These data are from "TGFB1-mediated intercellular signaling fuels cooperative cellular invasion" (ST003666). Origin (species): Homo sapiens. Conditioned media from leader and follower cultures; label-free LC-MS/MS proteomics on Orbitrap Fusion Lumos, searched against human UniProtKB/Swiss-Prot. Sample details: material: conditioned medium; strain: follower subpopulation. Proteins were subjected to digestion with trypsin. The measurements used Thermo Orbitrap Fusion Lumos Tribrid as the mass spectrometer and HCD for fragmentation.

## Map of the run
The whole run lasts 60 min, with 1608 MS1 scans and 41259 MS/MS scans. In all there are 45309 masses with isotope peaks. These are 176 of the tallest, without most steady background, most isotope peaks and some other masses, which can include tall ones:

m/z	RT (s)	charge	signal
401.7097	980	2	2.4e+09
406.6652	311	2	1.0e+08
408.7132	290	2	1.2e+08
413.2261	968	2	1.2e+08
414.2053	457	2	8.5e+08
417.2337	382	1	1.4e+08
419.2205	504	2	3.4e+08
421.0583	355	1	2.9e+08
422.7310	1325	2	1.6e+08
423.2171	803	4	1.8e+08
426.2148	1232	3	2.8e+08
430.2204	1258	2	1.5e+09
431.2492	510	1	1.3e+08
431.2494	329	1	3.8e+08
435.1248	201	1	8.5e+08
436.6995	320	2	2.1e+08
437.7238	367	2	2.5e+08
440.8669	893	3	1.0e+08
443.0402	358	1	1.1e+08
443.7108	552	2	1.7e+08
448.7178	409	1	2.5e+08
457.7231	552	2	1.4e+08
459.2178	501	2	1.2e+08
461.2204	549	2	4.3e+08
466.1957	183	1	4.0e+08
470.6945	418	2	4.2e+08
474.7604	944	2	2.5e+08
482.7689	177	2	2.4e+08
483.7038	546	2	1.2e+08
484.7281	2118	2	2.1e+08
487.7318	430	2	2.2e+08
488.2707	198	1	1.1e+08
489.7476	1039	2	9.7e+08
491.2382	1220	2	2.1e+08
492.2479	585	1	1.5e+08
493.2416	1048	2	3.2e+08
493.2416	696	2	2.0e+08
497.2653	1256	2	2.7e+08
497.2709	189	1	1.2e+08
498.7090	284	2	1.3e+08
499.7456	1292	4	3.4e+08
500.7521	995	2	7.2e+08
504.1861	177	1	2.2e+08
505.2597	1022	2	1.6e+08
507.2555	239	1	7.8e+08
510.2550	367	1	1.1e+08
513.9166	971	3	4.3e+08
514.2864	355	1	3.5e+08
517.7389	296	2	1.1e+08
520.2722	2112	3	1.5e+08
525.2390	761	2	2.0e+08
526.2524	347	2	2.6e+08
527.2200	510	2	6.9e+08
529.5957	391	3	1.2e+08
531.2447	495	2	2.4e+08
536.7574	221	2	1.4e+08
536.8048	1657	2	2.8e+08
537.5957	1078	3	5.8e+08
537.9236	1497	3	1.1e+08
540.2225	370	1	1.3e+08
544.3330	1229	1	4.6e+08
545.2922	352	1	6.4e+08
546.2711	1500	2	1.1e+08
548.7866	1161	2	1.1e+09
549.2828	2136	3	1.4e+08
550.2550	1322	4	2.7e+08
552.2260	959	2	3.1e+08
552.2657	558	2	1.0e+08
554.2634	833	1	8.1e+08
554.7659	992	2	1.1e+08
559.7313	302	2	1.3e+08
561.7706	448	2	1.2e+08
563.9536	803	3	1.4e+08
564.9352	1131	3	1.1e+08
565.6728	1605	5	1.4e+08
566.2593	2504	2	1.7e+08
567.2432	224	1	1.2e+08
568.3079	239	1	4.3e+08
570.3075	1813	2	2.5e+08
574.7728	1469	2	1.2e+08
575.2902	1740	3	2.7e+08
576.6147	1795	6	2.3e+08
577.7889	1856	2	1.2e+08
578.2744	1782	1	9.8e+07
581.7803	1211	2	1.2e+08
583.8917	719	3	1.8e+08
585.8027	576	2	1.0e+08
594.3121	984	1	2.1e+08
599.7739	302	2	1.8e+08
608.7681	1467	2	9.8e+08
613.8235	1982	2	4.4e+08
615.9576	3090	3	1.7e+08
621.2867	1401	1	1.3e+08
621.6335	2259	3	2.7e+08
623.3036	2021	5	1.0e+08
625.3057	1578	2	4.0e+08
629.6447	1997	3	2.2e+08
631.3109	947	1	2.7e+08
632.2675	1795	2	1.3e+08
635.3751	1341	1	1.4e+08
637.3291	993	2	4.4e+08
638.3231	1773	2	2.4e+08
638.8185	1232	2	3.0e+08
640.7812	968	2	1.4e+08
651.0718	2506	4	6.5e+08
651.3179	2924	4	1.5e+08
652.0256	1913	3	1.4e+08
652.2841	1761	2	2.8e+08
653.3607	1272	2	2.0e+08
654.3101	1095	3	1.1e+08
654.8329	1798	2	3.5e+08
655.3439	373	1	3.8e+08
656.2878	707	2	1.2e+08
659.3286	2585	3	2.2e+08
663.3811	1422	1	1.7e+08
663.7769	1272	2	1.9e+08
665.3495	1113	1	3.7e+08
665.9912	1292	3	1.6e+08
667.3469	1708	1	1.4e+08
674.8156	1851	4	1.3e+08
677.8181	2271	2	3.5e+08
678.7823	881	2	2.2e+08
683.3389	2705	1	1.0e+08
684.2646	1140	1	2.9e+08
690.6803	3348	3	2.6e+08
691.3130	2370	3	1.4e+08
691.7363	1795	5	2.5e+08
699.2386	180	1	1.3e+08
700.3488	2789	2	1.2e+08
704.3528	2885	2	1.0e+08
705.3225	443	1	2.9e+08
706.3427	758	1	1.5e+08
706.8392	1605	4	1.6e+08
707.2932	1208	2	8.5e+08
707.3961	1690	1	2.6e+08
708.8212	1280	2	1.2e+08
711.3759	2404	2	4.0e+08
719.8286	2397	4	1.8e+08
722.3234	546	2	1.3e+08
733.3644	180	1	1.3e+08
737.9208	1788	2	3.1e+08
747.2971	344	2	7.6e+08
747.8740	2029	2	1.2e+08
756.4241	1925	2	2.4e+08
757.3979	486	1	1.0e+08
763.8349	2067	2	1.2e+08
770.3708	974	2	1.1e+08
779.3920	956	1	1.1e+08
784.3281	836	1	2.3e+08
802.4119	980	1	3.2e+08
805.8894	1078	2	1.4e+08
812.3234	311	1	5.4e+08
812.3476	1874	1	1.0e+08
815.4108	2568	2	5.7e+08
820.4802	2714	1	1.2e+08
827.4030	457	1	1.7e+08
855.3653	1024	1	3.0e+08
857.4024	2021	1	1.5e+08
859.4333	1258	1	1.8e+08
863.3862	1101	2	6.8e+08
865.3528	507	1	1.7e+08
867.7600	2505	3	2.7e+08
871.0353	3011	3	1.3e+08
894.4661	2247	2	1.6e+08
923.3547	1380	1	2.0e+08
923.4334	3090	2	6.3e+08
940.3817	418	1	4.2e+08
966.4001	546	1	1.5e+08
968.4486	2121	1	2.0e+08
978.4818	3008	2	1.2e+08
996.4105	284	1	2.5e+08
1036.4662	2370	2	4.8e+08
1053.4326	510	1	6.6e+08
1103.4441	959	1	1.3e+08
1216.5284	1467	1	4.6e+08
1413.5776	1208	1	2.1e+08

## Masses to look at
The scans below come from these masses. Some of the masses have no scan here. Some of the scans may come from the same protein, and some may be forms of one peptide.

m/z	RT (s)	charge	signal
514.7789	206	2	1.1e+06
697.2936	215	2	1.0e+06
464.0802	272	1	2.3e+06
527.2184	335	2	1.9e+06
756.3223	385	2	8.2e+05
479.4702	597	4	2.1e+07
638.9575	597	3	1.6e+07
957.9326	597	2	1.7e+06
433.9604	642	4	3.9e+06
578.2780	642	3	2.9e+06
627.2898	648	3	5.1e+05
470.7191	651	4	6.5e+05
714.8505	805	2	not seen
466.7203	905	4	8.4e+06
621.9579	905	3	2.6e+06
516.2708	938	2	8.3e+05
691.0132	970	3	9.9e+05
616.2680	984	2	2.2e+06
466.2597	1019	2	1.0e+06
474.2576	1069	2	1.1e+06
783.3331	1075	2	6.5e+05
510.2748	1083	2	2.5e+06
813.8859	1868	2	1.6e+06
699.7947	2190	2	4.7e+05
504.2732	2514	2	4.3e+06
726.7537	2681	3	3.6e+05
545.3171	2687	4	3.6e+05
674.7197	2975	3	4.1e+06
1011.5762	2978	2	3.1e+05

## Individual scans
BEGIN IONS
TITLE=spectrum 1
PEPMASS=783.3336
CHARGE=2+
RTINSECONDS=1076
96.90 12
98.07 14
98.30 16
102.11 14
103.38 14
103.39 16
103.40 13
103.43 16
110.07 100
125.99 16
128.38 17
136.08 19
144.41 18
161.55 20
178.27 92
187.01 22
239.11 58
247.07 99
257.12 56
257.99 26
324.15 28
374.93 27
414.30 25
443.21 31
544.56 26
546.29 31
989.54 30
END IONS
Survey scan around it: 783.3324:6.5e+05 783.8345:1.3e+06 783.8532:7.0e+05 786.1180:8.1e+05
Sequence: MDVC(+57.02)ETHLHWHT
Conf.: 0.70
From: Amyloid-beta precursor protein (APP, P05067), if the peptide is right
Peak labels: y2 257.12, y3 443.21, b2 247.07, y2-18 239.11, int. HW 324.15, H immonium 110.07

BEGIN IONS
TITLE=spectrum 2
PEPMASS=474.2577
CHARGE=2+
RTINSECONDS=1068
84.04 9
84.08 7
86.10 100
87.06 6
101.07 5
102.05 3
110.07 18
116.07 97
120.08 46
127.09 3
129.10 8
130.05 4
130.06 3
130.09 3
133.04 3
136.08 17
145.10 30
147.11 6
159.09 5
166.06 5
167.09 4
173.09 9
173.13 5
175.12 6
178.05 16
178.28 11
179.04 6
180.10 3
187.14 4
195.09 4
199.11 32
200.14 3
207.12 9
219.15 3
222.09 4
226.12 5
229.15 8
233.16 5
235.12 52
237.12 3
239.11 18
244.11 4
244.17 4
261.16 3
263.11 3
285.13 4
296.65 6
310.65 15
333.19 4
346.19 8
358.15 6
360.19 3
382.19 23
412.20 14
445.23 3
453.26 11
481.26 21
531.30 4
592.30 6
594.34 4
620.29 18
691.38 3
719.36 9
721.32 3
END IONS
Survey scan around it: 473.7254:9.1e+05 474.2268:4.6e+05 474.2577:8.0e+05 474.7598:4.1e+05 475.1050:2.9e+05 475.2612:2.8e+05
Sequence: THPHFVIP
Conf.: 0.90
From: Amyloid-beta precursor protein (APP, P05067)
Peak labels: y1 116.07, y2 229.15, b2 239.11, b4^2 237.12, b5 620.29, b5^2 310.65, b6 719.36, b6^2 360.19, a5 592.30, int. HP-28 207.12, int. HP 235.12, int. HF 285.13, int. PHF 382.19, int. PHFV 481.26, int. PHFVI 594.34, L/I immonium 86.10, H immonium 110.07, F immonium 120.08

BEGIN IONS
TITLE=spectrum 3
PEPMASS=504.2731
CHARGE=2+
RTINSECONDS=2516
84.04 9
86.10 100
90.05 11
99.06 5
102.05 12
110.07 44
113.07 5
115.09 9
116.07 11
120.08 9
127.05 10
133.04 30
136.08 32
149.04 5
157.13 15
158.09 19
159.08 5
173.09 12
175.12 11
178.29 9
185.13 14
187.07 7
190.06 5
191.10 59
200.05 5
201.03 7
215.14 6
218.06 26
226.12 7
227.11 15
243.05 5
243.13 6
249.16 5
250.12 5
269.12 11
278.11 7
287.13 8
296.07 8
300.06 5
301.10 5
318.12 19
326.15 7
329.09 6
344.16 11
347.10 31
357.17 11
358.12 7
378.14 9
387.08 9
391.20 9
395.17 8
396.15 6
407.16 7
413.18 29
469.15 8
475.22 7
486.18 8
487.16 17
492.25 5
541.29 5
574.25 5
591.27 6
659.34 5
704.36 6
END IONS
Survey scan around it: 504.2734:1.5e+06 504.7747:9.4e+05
Sequence: LALENYITA
Conf.: 0.98
From: Amyloid-beta precursor protein (APP, P05067)
Peak labels: y1 90.05, y2 191.10, b2 185.13, b5 541.29, b6 704.36, y2-18 173.09, a2 157.13, int. LEN 357.17, int. NYI 391.20, int. ENY 407.16, int. NYIT 492.25, E-18 immonium 84.04, L/I immonium 86.10, E immonium 102.05, Y immonium 136.08

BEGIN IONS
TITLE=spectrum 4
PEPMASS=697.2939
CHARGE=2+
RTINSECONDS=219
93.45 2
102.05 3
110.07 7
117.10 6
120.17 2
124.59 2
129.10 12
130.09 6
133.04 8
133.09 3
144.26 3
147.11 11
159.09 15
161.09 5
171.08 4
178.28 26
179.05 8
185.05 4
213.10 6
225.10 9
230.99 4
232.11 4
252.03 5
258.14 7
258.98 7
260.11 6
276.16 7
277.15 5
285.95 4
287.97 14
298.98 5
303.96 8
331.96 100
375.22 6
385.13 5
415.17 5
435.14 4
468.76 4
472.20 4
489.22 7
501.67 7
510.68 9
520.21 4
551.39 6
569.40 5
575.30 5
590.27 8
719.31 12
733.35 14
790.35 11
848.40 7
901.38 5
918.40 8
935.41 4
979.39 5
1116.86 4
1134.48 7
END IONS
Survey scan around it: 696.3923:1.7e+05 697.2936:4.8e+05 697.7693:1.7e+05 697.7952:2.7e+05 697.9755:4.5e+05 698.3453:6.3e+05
Sequence: VC(+57.02)SEQAETGPC(+57.02)R
Conf.: 0.99
From: Amyloid-beta precursor protein (APP, P05067)
Peak labels: y4 489.22, y5 590.27, y6 719.31, y7 790.35, y8 918.40, y10 1134.48, b2 260.11, y3-17 415.17, y4-17 472.20, y8-17 901.38, a2 232.11, E immonium 102.05, C(cam) immonium 133.04

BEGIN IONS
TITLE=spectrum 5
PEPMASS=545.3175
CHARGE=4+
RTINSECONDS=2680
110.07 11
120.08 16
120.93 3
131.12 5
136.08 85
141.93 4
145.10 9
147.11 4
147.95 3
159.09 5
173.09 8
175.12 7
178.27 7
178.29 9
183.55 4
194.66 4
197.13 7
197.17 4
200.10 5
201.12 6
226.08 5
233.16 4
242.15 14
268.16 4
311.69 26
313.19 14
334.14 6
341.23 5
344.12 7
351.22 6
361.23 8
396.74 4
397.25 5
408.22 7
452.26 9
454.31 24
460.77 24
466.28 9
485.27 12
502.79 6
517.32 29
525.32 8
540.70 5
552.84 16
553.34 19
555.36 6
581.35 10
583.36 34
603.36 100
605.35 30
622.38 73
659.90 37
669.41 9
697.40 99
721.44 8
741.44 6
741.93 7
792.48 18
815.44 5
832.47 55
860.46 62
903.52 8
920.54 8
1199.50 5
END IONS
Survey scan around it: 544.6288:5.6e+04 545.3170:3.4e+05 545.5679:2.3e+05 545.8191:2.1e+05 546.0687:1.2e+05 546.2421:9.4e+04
Sequence: RLALENYITALQAVPPRPR
Conf.: 0.99
From: Amyloid-beta precursor protein (APP, P05067)
Peak labels: y1 175.12, y4 525.32, y5 622.38, y5^2 311.69, y6 721.44, y6^2 361.23, y7 792.48, y7^2 396.74, y8 920.54, y8^2 460.77, y9^2 517.32, y10^2 552.84, y11^2 603.36, y12^2 659.90, y13^2 741.44, b3 341.23, b4 454.31, b5 583.36, b6 697.40, b7 860.46, y5-17 605.35, y8-17 903.52, y8-17^2 452.26, a5 555.36, a6 669.41, a7 832.47, int. TA-28 145.10, int. TA 173.09, int. VP 197.13, int. QA 200.10, int. LQ 242.15, int. AVP 268.16, int. ALQ 313.19, int. PPR 351.22, Y immonium 136.08, y10^2 13C 553.34, y13^2 13C 741.93

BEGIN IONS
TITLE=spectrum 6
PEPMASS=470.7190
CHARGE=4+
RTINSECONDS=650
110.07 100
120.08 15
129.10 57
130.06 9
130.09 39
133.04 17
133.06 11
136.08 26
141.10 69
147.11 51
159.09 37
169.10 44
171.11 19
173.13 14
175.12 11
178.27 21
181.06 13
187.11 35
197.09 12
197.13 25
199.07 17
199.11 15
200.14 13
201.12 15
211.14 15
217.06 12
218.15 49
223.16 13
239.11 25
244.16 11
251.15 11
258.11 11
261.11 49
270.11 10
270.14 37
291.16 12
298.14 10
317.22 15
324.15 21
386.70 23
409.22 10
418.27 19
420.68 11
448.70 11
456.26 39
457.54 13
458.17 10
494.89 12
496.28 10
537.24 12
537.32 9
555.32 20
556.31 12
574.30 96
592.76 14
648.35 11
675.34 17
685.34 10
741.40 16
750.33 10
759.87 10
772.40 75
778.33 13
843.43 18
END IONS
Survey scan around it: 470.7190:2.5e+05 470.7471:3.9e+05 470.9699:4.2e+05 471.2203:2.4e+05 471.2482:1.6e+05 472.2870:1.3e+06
Sequence: M(+15.99)DVC(+57.02)ETHLHWHTVAK
Conf.: 0.99
From: Amyloid-beta precursor protein (APP, P05067)
Peak labels: y1 147.11, y2 218.15, y3 317.22, y4 418.27, y5 555.32, y6 741.40, y8^2 496.28, y12^2 759.87, y1-18 129.10, y1-17 130.09, y2-18 200.14, y2-17 201.12, y5-18 537.32, b2-64 199.07, b3-64 298.14, b4-64 458.17, int. HTVA 409.22, H immonium 110.07, C(cam) immonium 133.04, W immonium 159.09

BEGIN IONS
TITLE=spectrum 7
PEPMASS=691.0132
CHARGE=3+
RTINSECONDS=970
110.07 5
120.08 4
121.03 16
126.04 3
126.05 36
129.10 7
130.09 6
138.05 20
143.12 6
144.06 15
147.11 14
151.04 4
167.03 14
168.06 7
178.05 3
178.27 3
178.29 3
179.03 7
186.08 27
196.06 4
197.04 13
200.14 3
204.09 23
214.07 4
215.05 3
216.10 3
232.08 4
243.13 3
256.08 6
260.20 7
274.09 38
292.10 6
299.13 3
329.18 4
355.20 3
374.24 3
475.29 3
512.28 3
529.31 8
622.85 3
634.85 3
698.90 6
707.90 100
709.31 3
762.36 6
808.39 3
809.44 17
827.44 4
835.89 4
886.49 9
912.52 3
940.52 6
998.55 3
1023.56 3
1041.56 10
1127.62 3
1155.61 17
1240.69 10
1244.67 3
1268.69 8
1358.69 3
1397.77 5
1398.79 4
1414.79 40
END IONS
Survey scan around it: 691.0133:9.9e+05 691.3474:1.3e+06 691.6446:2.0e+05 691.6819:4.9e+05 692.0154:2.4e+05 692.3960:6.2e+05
Sequence: GLTTRPGSGLTNIK, carrying O-linked sugar of composition HexNAc1Hex1NeuAc1 (+656.228 Da) at an undetermined site
Conf.: 0.90
From: Amyloid-beta precursor protein (APP, P05067)
Peak labels: y1 147.11, y2 260.20, y3 374.24, y4 475.29, y9 886.49, y12^2 622.85, b5 529.31, b9 827.44, b10 940.52, b11 1041.56, b12 1155.61, b13 1268.69, b13^2 634.85, y1-18 129.10, y1-17 130.09, b4-18 355.20, b5-17 512.28, a2 143.12, a10 912.52, a13 1240.69, oxonium HexNAc fragment 138.05, oxonium HexNAc fragment 144.06, oxonium HexNAc-2H2O 168.06, oxonium HexNAc-H2O 186.08, oxonium HexNAc 204.09, oxonium NeuAc-H2O 274.09, oxonium NeuAc 292.10, Y0^2 707.90, Y0 1414.79, int. TN 216.10, int. PGSG 299.13, int. LTN 329.18

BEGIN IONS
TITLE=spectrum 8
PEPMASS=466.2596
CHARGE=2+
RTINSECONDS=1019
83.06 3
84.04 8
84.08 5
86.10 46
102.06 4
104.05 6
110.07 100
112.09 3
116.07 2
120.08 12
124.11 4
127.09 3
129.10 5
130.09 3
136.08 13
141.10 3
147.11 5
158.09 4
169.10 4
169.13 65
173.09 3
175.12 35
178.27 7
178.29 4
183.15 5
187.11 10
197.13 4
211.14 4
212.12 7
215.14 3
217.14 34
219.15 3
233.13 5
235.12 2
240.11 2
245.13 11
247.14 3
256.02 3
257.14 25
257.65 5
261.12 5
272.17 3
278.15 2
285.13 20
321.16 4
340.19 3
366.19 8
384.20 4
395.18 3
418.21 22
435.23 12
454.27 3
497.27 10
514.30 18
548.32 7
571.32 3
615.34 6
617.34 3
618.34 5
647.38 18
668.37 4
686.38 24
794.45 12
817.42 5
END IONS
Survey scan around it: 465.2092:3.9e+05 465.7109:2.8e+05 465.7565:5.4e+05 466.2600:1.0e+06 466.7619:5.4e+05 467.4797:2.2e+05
Sequence: HFVIPYR
Conf.: 0.98
From: Amyloid-beta precursor protein (APP, P05067)
Peak labels: y1 175.12, y3 435.23, y4 548.32, y5 647.38, y6 794.45, b2 285.13, b3 384.20, y1-17 158.09, y2-17 321.16, y3-17 418.21, b3-18 366.19, a2 257.14, int. IP-28 183.15, int. IP 211.14, int. FV-28 219.15, int. PY-28 233.13, int. FV 247.14, int. PY 261.12, L/I immonium 86.10, H immonium 110.07, R-17 immonium 112.09, F immonium 120.08, Y immonium 136.08

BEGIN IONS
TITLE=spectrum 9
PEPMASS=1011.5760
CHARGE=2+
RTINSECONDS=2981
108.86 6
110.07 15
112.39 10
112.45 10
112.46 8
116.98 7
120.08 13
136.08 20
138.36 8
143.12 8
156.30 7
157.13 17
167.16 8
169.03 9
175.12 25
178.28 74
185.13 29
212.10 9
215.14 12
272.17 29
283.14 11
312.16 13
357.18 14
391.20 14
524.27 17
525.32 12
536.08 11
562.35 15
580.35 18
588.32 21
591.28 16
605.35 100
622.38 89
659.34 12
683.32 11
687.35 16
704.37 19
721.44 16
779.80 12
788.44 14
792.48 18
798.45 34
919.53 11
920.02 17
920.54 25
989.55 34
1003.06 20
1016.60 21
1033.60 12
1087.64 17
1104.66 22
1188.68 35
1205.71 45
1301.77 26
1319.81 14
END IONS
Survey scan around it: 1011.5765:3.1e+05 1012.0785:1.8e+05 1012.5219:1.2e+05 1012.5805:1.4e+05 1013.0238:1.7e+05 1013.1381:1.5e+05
Relative to scan 5, this peptide measures about 156.10 Da lighter. The peaks in common include that scan's y1, y4, y5, y6, y7 and y8. Moved by the same mass: that scan's b3 to 185.13 (b2 here).
Sequence: LALENYITALQAVPPRPR
Conf.: 0.99
From: Amyloid-beta precursor protein (APP, P05067)
Peak labels: y1 175.12, y2 272.17, y4 525.32, y5 622.38, y6 721.44, y7 792.48, y8 920.54, y10 1104.66, y11 1205.71, y14^2 798.45, b2 185.13, y5-17 605.35, y9-17 1016.60, y10-17 1087.64, y11-17 1188.68, y12-17 1301.77, b5-17 524.27, a2 157.13, p-17^2 1003.06, int. IT 215.14, int. LEN 357.18, int. NYI 391.20, Y immonium 136.08

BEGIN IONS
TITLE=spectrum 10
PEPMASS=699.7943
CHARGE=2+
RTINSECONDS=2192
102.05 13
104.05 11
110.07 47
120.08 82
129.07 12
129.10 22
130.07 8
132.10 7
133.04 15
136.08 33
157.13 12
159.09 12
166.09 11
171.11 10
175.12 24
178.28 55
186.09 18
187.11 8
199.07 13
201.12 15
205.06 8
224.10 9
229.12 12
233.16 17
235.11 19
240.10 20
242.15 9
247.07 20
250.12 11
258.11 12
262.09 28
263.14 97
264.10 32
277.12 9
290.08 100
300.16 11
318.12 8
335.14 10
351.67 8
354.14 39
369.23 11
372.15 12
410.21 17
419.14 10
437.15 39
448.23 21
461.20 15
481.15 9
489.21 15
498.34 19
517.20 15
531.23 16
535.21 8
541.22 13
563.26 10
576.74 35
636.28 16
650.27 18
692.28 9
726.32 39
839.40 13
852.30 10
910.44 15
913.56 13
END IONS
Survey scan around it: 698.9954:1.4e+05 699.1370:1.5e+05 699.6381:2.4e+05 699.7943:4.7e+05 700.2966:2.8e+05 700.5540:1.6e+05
Sequence: EQNYSDDVLANM
Conf.: 0.99
From: Amyloid-beta precursor protein (APP, P05067)
Peak labels: y2 264.10, y3 335.14, b2 258.11, b3 372.15, b4 535.21, b7 852.30, y2-17 247.07, b2-18 240.10, b3-18 354.14, b4-18 517.20, a1 102.05, M immonium 104.05, Y immonium 136.08

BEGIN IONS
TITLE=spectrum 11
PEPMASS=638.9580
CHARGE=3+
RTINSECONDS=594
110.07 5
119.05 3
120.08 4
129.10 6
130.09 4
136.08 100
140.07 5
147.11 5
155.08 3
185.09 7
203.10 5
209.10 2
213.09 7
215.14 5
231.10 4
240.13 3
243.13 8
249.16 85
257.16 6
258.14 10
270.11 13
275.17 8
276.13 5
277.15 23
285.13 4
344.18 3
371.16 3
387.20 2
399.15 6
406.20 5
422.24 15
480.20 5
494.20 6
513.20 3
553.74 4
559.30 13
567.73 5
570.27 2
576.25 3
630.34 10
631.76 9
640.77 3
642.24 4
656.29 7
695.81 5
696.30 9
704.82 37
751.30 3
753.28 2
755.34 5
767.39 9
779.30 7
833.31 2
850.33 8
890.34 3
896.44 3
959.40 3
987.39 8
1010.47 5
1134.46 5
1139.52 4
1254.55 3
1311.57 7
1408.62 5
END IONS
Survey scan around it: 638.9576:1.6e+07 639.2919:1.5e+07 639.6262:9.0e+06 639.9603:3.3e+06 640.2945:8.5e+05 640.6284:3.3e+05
Sequence: YLETPGDENEHAHFQK
Conf.: 0.99
From: Amyloid-beta precursor protein (APP, P05067)
Peak labels: y1 147.11, y2 275.17, y3 422.24, y4 559.30, y5 630.34, y6 767.39, y7 896.44, y8 1010.47, y9 1139.52, y9^2 570.27, y10 1254.55, y11 1311.57, y11^2 656.29, y12 1408.62, y12^2 704.82, y13^2 755.34, b2 277.15, b3 406.20, y1-18 129.10, y1-17 130.09, y2-18 257.16, y2-17 258.14, y12-18^2 695.81, y12-17^2 696.30, a2 249.16, int. PG 155.08, int. ET-28 203.10, int. HA 209.10, int. ET-18 213.09, int. LE-28 215.14, int. ET 231.10, int. LE 243.13, int. PGD 270.11, int. FQ 276.13, int. HF 285.13, int. LET 344.18, int. TPGD 371.16, int. PGDE 399.15, int. PGDEN 513.20, int. PGDENE 642.24, H immonium 110.07, F immonium 120.08, Y immonium 136.08

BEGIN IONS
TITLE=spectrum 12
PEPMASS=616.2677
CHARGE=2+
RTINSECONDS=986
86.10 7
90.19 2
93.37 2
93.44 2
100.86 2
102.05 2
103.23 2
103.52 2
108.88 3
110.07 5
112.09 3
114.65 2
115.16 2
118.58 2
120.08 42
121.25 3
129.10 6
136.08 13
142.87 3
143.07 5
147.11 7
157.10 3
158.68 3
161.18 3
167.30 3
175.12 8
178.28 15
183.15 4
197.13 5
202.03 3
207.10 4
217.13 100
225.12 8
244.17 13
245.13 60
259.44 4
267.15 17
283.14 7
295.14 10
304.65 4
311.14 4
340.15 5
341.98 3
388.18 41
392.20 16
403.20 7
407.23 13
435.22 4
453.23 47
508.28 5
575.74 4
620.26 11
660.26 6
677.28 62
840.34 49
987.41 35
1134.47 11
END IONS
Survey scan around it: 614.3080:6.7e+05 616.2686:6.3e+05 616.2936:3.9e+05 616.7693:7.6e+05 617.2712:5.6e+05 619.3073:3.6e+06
Sequence: PFFYGGC(+57.02)GGNR
Conf.: 0.99
From: Amyloid-beta precursor protein (APP, P05067)
Peak labels: y1 175.12, y4 403.20, y6 620.26, y7 677.28, y8 840.34, y9 987.41, y10 1134.47, b2 245.13, b3 392.20, y7-17 660.26, a2 217.13, int. FF-28 267.15, int. FY-28 283.14, int. FF 295.14, int. FY 311.14, R-17 immonium 112.09, F immonium 120.08, Y immonium 136.08

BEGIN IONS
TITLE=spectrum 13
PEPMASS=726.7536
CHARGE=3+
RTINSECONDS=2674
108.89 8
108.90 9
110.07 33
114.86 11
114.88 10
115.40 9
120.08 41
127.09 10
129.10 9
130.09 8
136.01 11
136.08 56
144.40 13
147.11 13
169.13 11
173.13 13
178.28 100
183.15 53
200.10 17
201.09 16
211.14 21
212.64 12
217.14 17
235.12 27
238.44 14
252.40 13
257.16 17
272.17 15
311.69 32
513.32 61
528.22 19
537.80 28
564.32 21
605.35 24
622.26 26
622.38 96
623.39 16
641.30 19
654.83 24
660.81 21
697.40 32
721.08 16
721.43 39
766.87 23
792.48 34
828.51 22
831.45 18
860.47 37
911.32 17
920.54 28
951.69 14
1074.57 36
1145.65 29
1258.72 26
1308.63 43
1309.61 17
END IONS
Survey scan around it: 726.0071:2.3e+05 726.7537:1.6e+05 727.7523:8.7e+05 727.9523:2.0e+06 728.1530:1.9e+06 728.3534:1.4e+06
Same neutral mass as scan 5, at another charge and at about the same time. The peaks in common include scan 5's b6, b7, y5, y5^2, y7 and y8.
Sequence: RLALENYITALQAVPPRPR
Conf.: 0.90
From: Amyloid-beta precursor protein (APP, P05067)
Peak labels: y2 272.17, y5 622.38, y5^2 311.69, y7 792.48, y8 920.54, b6 697.40, b7 860.47, b9^2 537.80, b11 1258.72, y5-17 605.35, b2-17^2 127.09, b10-18^2 564.32, p-17^3 721.08, Y immonium 136.08

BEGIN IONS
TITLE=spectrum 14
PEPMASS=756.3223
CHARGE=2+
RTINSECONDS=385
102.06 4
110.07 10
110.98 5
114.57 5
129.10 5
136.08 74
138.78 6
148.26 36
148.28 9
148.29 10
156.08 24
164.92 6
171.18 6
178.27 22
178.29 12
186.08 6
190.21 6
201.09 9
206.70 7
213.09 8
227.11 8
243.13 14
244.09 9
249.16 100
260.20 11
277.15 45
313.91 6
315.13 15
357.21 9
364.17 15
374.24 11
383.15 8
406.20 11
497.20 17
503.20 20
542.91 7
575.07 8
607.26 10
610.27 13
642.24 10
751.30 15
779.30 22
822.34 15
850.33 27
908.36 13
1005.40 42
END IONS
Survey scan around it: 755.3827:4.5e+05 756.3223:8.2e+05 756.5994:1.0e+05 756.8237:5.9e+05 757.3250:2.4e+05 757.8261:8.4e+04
Relative to scan 11, this peptide measures about 403.22 Da lighter. The peaks in common include that scan's b2 and b3. Shifted by that mass: scan 11's y4 to 156.08 (y1 here), y5 to 227.11 (y2 here), y6 to 364.17 (y3 here), y8 to 607.26 (y5 here), y11 to 908.36 (y8 here).
Sequence: YLETPGDENEHAH
Conf.: 0.99
From: Amyloid-beta precursor protein (APP, P05067)
Peak labels: y1 156.08, y2 227.11, y3 364.17, y5 607.26, y8 908.36, y9 1005.40, y9^2 503.20, b2 277.15, b3 406.20, a2 249.16, int. LE 243.13, int. EN 244.09, int. PGDENE 642.24, E immonium 102.06, H immonium 110.07, Y immonium 136.08

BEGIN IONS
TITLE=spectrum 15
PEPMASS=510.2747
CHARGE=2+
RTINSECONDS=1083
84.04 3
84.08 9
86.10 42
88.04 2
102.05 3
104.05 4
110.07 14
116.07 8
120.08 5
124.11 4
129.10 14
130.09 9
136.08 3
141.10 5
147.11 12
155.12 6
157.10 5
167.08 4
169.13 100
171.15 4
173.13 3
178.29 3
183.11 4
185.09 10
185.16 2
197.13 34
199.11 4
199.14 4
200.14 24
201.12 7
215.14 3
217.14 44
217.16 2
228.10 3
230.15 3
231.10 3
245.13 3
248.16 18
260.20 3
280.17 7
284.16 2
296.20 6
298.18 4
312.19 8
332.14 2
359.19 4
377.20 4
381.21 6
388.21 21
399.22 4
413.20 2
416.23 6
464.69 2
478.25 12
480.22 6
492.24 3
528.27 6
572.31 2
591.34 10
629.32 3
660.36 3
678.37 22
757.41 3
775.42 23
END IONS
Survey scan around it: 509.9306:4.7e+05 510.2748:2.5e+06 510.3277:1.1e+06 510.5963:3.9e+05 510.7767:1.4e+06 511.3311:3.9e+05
Sequence: LMPSLTETK
Conf.: 0.99
From: Amyloid-beta precursor protein (APP, P05067)
Peak labels: y1 147.11, y2 248.16, y3 377.20, y4 478.25, y5 591.34, y6 678.37, y7 775.42, y7^2 388.21, b2 245.13, y1-18 129.10, y1-17 130.09, y2-18 230.15, y3-18 359.19, y6-18 660.36, y7-18 757.41, a2 217.14, int. PSL-18 280.17, int. PSL 298.18, int. TET 332.14, int. PSLT 399.22, int. PSLTE 528.27, int. PSLTET 629.32, E-18 immonium 84.04, K-17 immonium 84.08, L/I immonium 86.10, E immonium 102.05, M immonium 104.05

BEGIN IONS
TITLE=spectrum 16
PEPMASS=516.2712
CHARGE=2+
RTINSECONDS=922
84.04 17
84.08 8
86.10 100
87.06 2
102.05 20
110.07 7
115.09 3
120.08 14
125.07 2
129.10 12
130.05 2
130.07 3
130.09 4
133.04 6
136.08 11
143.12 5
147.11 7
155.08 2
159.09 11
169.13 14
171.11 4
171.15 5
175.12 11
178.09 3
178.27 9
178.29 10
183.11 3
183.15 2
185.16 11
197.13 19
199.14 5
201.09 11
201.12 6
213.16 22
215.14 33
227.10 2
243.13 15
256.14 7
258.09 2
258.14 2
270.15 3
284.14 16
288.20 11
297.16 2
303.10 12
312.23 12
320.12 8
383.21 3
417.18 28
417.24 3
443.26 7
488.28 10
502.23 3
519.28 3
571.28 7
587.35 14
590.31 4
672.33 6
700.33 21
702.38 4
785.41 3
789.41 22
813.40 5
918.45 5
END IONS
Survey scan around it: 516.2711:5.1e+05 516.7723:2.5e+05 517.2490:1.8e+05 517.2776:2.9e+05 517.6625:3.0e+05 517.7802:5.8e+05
Sequence: LESDVAELR
Conf.: 0.99
From: Lamin-B2 (LMNB2, Q03252)
Peak labels: y1 175.12, y2 288.20, y4 488.28, y5 587.35, y6 702.38, y7 789.41, y8 918.45, b2 243.13, a2 215.14, E-18 immonium 84.04, L/I immonium 86.10, E immonium 102.05

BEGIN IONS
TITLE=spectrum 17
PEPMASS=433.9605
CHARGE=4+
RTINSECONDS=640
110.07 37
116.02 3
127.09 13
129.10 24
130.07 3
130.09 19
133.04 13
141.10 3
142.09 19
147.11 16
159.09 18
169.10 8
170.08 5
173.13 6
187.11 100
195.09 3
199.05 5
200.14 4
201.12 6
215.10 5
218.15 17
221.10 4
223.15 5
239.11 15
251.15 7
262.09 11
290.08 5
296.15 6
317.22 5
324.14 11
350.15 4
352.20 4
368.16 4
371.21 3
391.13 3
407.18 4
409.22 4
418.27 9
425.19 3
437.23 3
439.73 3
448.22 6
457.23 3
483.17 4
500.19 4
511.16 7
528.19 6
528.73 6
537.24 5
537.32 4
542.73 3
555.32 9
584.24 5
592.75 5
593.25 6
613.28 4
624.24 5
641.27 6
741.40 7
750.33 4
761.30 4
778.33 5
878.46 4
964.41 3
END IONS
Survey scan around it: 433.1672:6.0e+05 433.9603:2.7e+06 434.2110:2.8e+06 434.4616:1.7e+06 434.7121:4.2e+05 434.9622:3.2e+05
Against scan 6, this peptide measures about 147.03 Da lighter. Recurring here: scan 6's y1, y2, y3, y4, y5 and y6.
Sequence: DVC(+57.02)ETHLHWHTVAK
Conf.: 0.99
From: Amyloid-beta precursor protein (APP, P05067)
Peak labels: y1 147.11, y2 218.15, y3 317.22, y4 418.27, y5 555.32, y6 741.40, y6^2 371.21, y7 878.46, y7^2 439.73, b2 215.10, y1-18 129.10, y1-17 130.09, y2-18 200.14, y2-17 201.12, y5-18 537.32, a2 187.11, int. TH-18 221.10, int. HL-28 223.15, int. TH 239.11, int. HL 251.15, int. C(+57.02)E-28 262.09, int. C(+57.02)E 290.08, int. HW-28 296.15, int. HW 324.14, int. ETH-18 350.15, int. THL 352.20, int. ETH 368.16, int. C(+57.02)ET 391.13, int. WHT-18 407.18, int. HTVA 409.22, int. WHT 425.19, int. LHW 437.23, int. C(+57.02)ETH 528.19, H immonium 110.07, C(cam) immonium 133.04, W immonium 159.09

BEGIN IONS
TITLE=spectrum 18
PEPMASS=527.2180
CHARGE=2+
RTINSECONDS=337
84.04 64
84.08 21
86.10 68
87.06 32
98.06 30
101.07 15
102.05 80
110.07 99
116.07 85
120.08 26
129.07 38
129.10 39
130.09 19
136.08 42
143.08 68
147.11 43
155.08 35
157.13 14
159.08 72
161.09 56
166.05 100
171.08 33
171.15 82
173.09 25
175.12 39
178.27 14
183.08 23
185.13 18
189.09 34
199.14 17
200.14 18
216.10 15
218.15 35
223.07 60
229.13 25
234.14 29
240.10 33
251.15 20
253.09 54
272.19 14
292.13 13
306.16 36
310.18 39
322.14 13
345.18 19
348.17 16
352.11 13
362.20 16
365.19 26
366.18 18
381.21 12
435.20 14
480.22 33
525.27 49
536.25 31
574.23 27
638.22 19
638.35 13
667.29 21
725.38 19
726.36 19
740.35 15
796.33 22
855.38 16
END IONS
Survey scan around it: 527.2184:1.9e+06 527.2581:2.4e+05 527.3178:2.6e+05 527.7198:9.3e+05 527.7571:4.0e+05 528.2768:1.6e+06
Sequence: EQEMTEMR
Conf.: 0.85
Peak labels: y1 175.12, y2 306.16, y3 435.20, y4 536.25, y5 667.29, y6 796.33, b2-18 240.10, a1 102.05, E-18 immonium 84.04, Q immonium 101.07

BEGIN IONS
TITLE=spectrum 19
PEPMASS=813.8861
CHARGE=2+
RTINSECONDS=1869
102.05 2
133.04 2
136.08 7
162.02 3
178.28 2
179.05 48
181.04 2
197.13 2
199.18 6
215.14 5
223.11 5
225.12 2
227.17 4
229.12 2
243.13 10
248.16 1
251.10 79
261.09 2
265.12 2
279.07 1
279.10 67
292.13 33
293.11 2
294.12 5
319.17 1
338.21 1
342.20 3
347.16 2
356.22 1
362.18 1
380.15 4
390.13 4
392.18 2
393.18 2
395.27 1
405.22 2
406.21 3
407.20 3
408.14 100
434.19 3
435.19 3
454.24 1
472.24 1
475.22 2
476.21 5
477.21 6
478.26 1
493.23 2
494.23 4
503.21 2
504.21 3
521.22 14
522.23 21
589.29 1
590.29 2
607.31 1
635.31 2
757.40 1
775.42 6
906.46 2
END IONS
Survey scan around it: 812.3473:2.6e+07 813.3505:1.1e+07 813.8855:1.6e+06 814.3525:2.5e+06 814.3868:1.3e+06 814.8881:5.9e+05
Sequence: SYGNDALMPSLTETK
Conf.: 0.35
From: Amyloid-beta precursor protein (APP, P05067), if the peptide is right
Peak labels: y2 248.16, y7 775.42, y8 906.46, b2 251.10, y7-18 757.40, a2 223.11, E immonium 102.05, Y immonium 136.08

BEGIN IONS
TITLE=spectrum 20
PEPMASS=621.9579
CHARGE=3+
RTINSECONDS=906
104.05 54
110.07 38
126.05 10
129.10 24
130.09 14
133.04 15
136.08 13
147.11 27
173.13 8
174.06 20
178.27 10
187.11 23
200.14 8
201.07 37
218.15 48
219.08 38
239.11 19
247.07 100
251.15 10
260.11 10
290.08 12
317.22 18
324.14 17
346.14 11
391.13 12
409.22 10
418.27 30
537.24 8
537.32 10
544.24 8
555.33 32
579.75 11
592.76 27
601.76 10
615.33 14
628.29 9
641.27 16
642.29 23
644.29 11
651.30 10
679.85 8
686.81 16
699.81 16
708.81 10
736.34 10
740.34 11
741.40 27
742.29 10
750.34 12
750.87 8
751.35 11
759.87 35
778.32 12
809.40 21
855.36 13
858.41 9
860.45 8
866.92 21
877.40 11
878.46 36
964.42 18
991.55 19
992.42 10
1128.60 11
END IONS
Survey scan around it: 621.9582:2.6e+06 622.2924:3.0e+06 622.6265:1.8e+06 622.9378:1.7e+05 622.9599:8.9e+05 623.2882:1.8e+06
Against scan 6, the neutral mass is about 16.00 Da lighter. Shared peaks include that scan's y1, y2, y3, y4, y5, y6 and y12^2.
Sequence: MDVC(+57.02)ETHLHWHTVAK
Conf.: 0.99
From: Amyloid-beta precursor protein (APP, P05067)
Peak labels: y1 147.11, y2 218.15, y3 317.22, y4 418.27, y5 555.33, y6 741.40, y7 878.46, y8 991.55, y9 1128.60, y10^2 615.33, y11^2 679.85, y12^2 759.87, y13^2 809.40, y14^2 866.92, b2 247.07, b3 346.14, y1-18 129.10, y1-17 130.09, y2-18 200.14, y5-18 537.32, y7-18 860.45, y12-18^2 750.87, y12-17^2 751.35, a2 219.08, int. TH 239.11, int. HL 251.15, int. VC(+57.02) 260.11, int. C(+57.02)E 290.08, int. HW 324.14, int. C(+57.02)ET 391.13, int. HTVA 409.22, M immonium 104.05, H immonium 110.07, C(cam) immonium 133.04

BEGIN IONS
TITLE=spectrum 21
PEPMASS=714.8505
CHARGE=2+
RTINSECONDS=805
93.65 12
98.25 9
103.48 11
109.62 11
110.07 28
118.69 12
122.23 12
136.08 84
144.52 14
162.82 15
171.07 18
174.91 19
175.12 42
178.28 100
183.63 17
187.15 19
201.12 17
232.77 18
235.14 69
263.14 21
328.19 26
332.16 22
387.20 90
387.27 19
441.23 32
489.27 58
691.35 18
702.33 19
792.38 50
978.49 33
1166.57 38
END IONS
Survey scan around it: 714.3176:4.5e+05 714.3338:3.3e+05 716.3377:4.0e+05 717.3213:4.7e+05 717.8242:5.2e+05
Sequence: unknown

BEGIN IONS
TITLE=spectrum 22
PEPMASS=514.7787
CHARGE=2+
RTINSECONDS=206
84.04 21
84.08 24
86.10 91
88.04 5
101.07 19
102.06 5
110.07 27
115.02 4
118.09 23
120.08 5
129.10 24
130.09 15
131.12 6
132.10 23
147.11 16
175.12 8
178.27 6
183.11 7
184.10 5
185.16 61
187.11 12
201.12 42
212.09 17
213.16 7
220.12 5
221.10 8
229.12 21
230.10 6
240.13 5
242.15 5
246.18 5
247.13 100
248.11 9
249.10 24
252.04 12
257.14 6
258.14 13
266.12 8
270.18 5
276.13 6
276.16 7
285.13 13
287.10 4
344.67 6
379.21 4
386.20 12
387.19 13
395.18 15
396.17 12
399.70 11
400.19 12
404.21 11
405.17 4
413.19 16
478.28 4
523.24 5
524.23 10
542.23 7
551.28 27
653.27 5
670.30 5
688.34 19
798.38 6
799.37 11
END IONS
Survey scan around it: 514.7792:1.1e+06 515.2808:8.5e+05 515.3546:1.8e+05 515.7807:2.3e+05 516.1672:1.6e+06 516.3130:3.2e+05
Sequence: VIQHFQEK
Conf.: 0.99
From: Amyloid-beta precursor protein (APP, P05067)
Peak labels: y1 147.11, y2 276.16, y3 404.21, y4 551.28, y5 688.34, y5^2 344.67, b2 213.16, b4 478.28, y1-18 129.10, y1-17 130.09, y2-18 258.14, y3-18 386.20, y3-17 387.19, y6-18 798.38, y6-17 799.37, y6-18^2 399.70, y6-17^2 400.19, a2 185.16, int. IQH 379.21, int. QHF 413.19, int. HFQE 542.23, E-18 immonium 84.04, K-17 immonium 84.08, L/I immonium 86.10, Q immonium 101.07, E immonium 102.06, H immonium 110.07, F immonium 120.08

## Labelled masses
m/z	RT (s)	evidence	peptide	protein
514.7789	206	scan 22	VIQHFQEK	APP
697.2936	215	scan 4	VC(+57.02)SEQAETGPC(+57.02)R	APP
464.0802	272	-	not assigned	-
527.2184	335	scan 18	EQEMTEMR	-
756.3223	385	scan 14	YLETPGDENEHAH	APP
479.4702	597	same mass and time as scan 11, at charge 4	YLETPGDENEHAHFQK	APP
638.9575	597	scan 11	YLETPGDENEHAHFQK	APP
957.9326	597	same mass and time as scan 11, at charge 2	YLETPGDENEHAHFQK	APP
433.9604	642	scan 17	DVC(+57.02)ETHLHWHTVAK	APP
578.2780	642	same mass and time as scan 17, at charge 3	DVC(+57.02)ETHLHWHTVAK	APP
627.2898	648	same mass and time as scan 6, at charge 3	M(+15.99)DVC(+57.02)ETHLHWHTVAK	APP
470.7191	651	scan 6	M(+15.99)DVC(+57.02)ETHLHWHTVAK	APP
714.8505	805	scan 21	not assigned	-
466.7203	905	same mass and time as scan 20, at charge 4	MDVC(+57.02)ETHLHWHTVAK	APP
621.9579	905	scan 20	MDVC(+57.02)ETHLHWHTVAK	APP
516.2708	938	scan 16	LESDVAELR	LMNB2
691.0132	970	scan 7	GLTTRPGSGLTNIK with O-linked sugar of composition HexNAc1Hex1NeuAc1 (+656.228 Da) (unlocalised)	APP
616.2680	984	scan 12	PFFYGGC(+57.02)GGNR	APP
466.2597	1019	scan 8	HFVIPYR	APP
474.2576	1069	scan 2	THPHFVIP	APP
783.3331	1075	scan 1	MDVC(+57.02)ETHLHWHT (uncertain)	APP, if the peptide is right
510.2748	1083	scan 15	LMPSLTETK	APP
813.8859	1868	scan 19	SYGNDALMPSLTETK (only a guess)	APP, if the peptide is right
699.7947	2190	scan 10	EQNYSDDVLANM	APP
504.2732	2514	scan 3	LALENYITA	APP
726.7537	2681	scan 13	RLALENYITALQAVPPRPR	APP
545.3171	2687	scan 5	RLALENYITALQAVPPRPR	APP
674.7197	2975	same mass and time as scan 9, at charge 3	LALENYITALQAVPPRPR	APP
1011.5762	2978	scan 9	LALENYITALQAVPPRPR	APP

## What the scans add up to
- Scans 2, 3, 4, 5, 6, 7, 8, 9, 10, 11, 12, 13, 14, 15, 17, 20 and 22: 15 peptides of Amyloid-beta precursor protein (APP, P05067). These scans cover residues 107-116, 141-155, 290-301, 318-328, 378-393, 431-438, 470-488, 569-580, 593-601 and 649-662 of its 770 residues. Scans 1 and 19 may belong here too.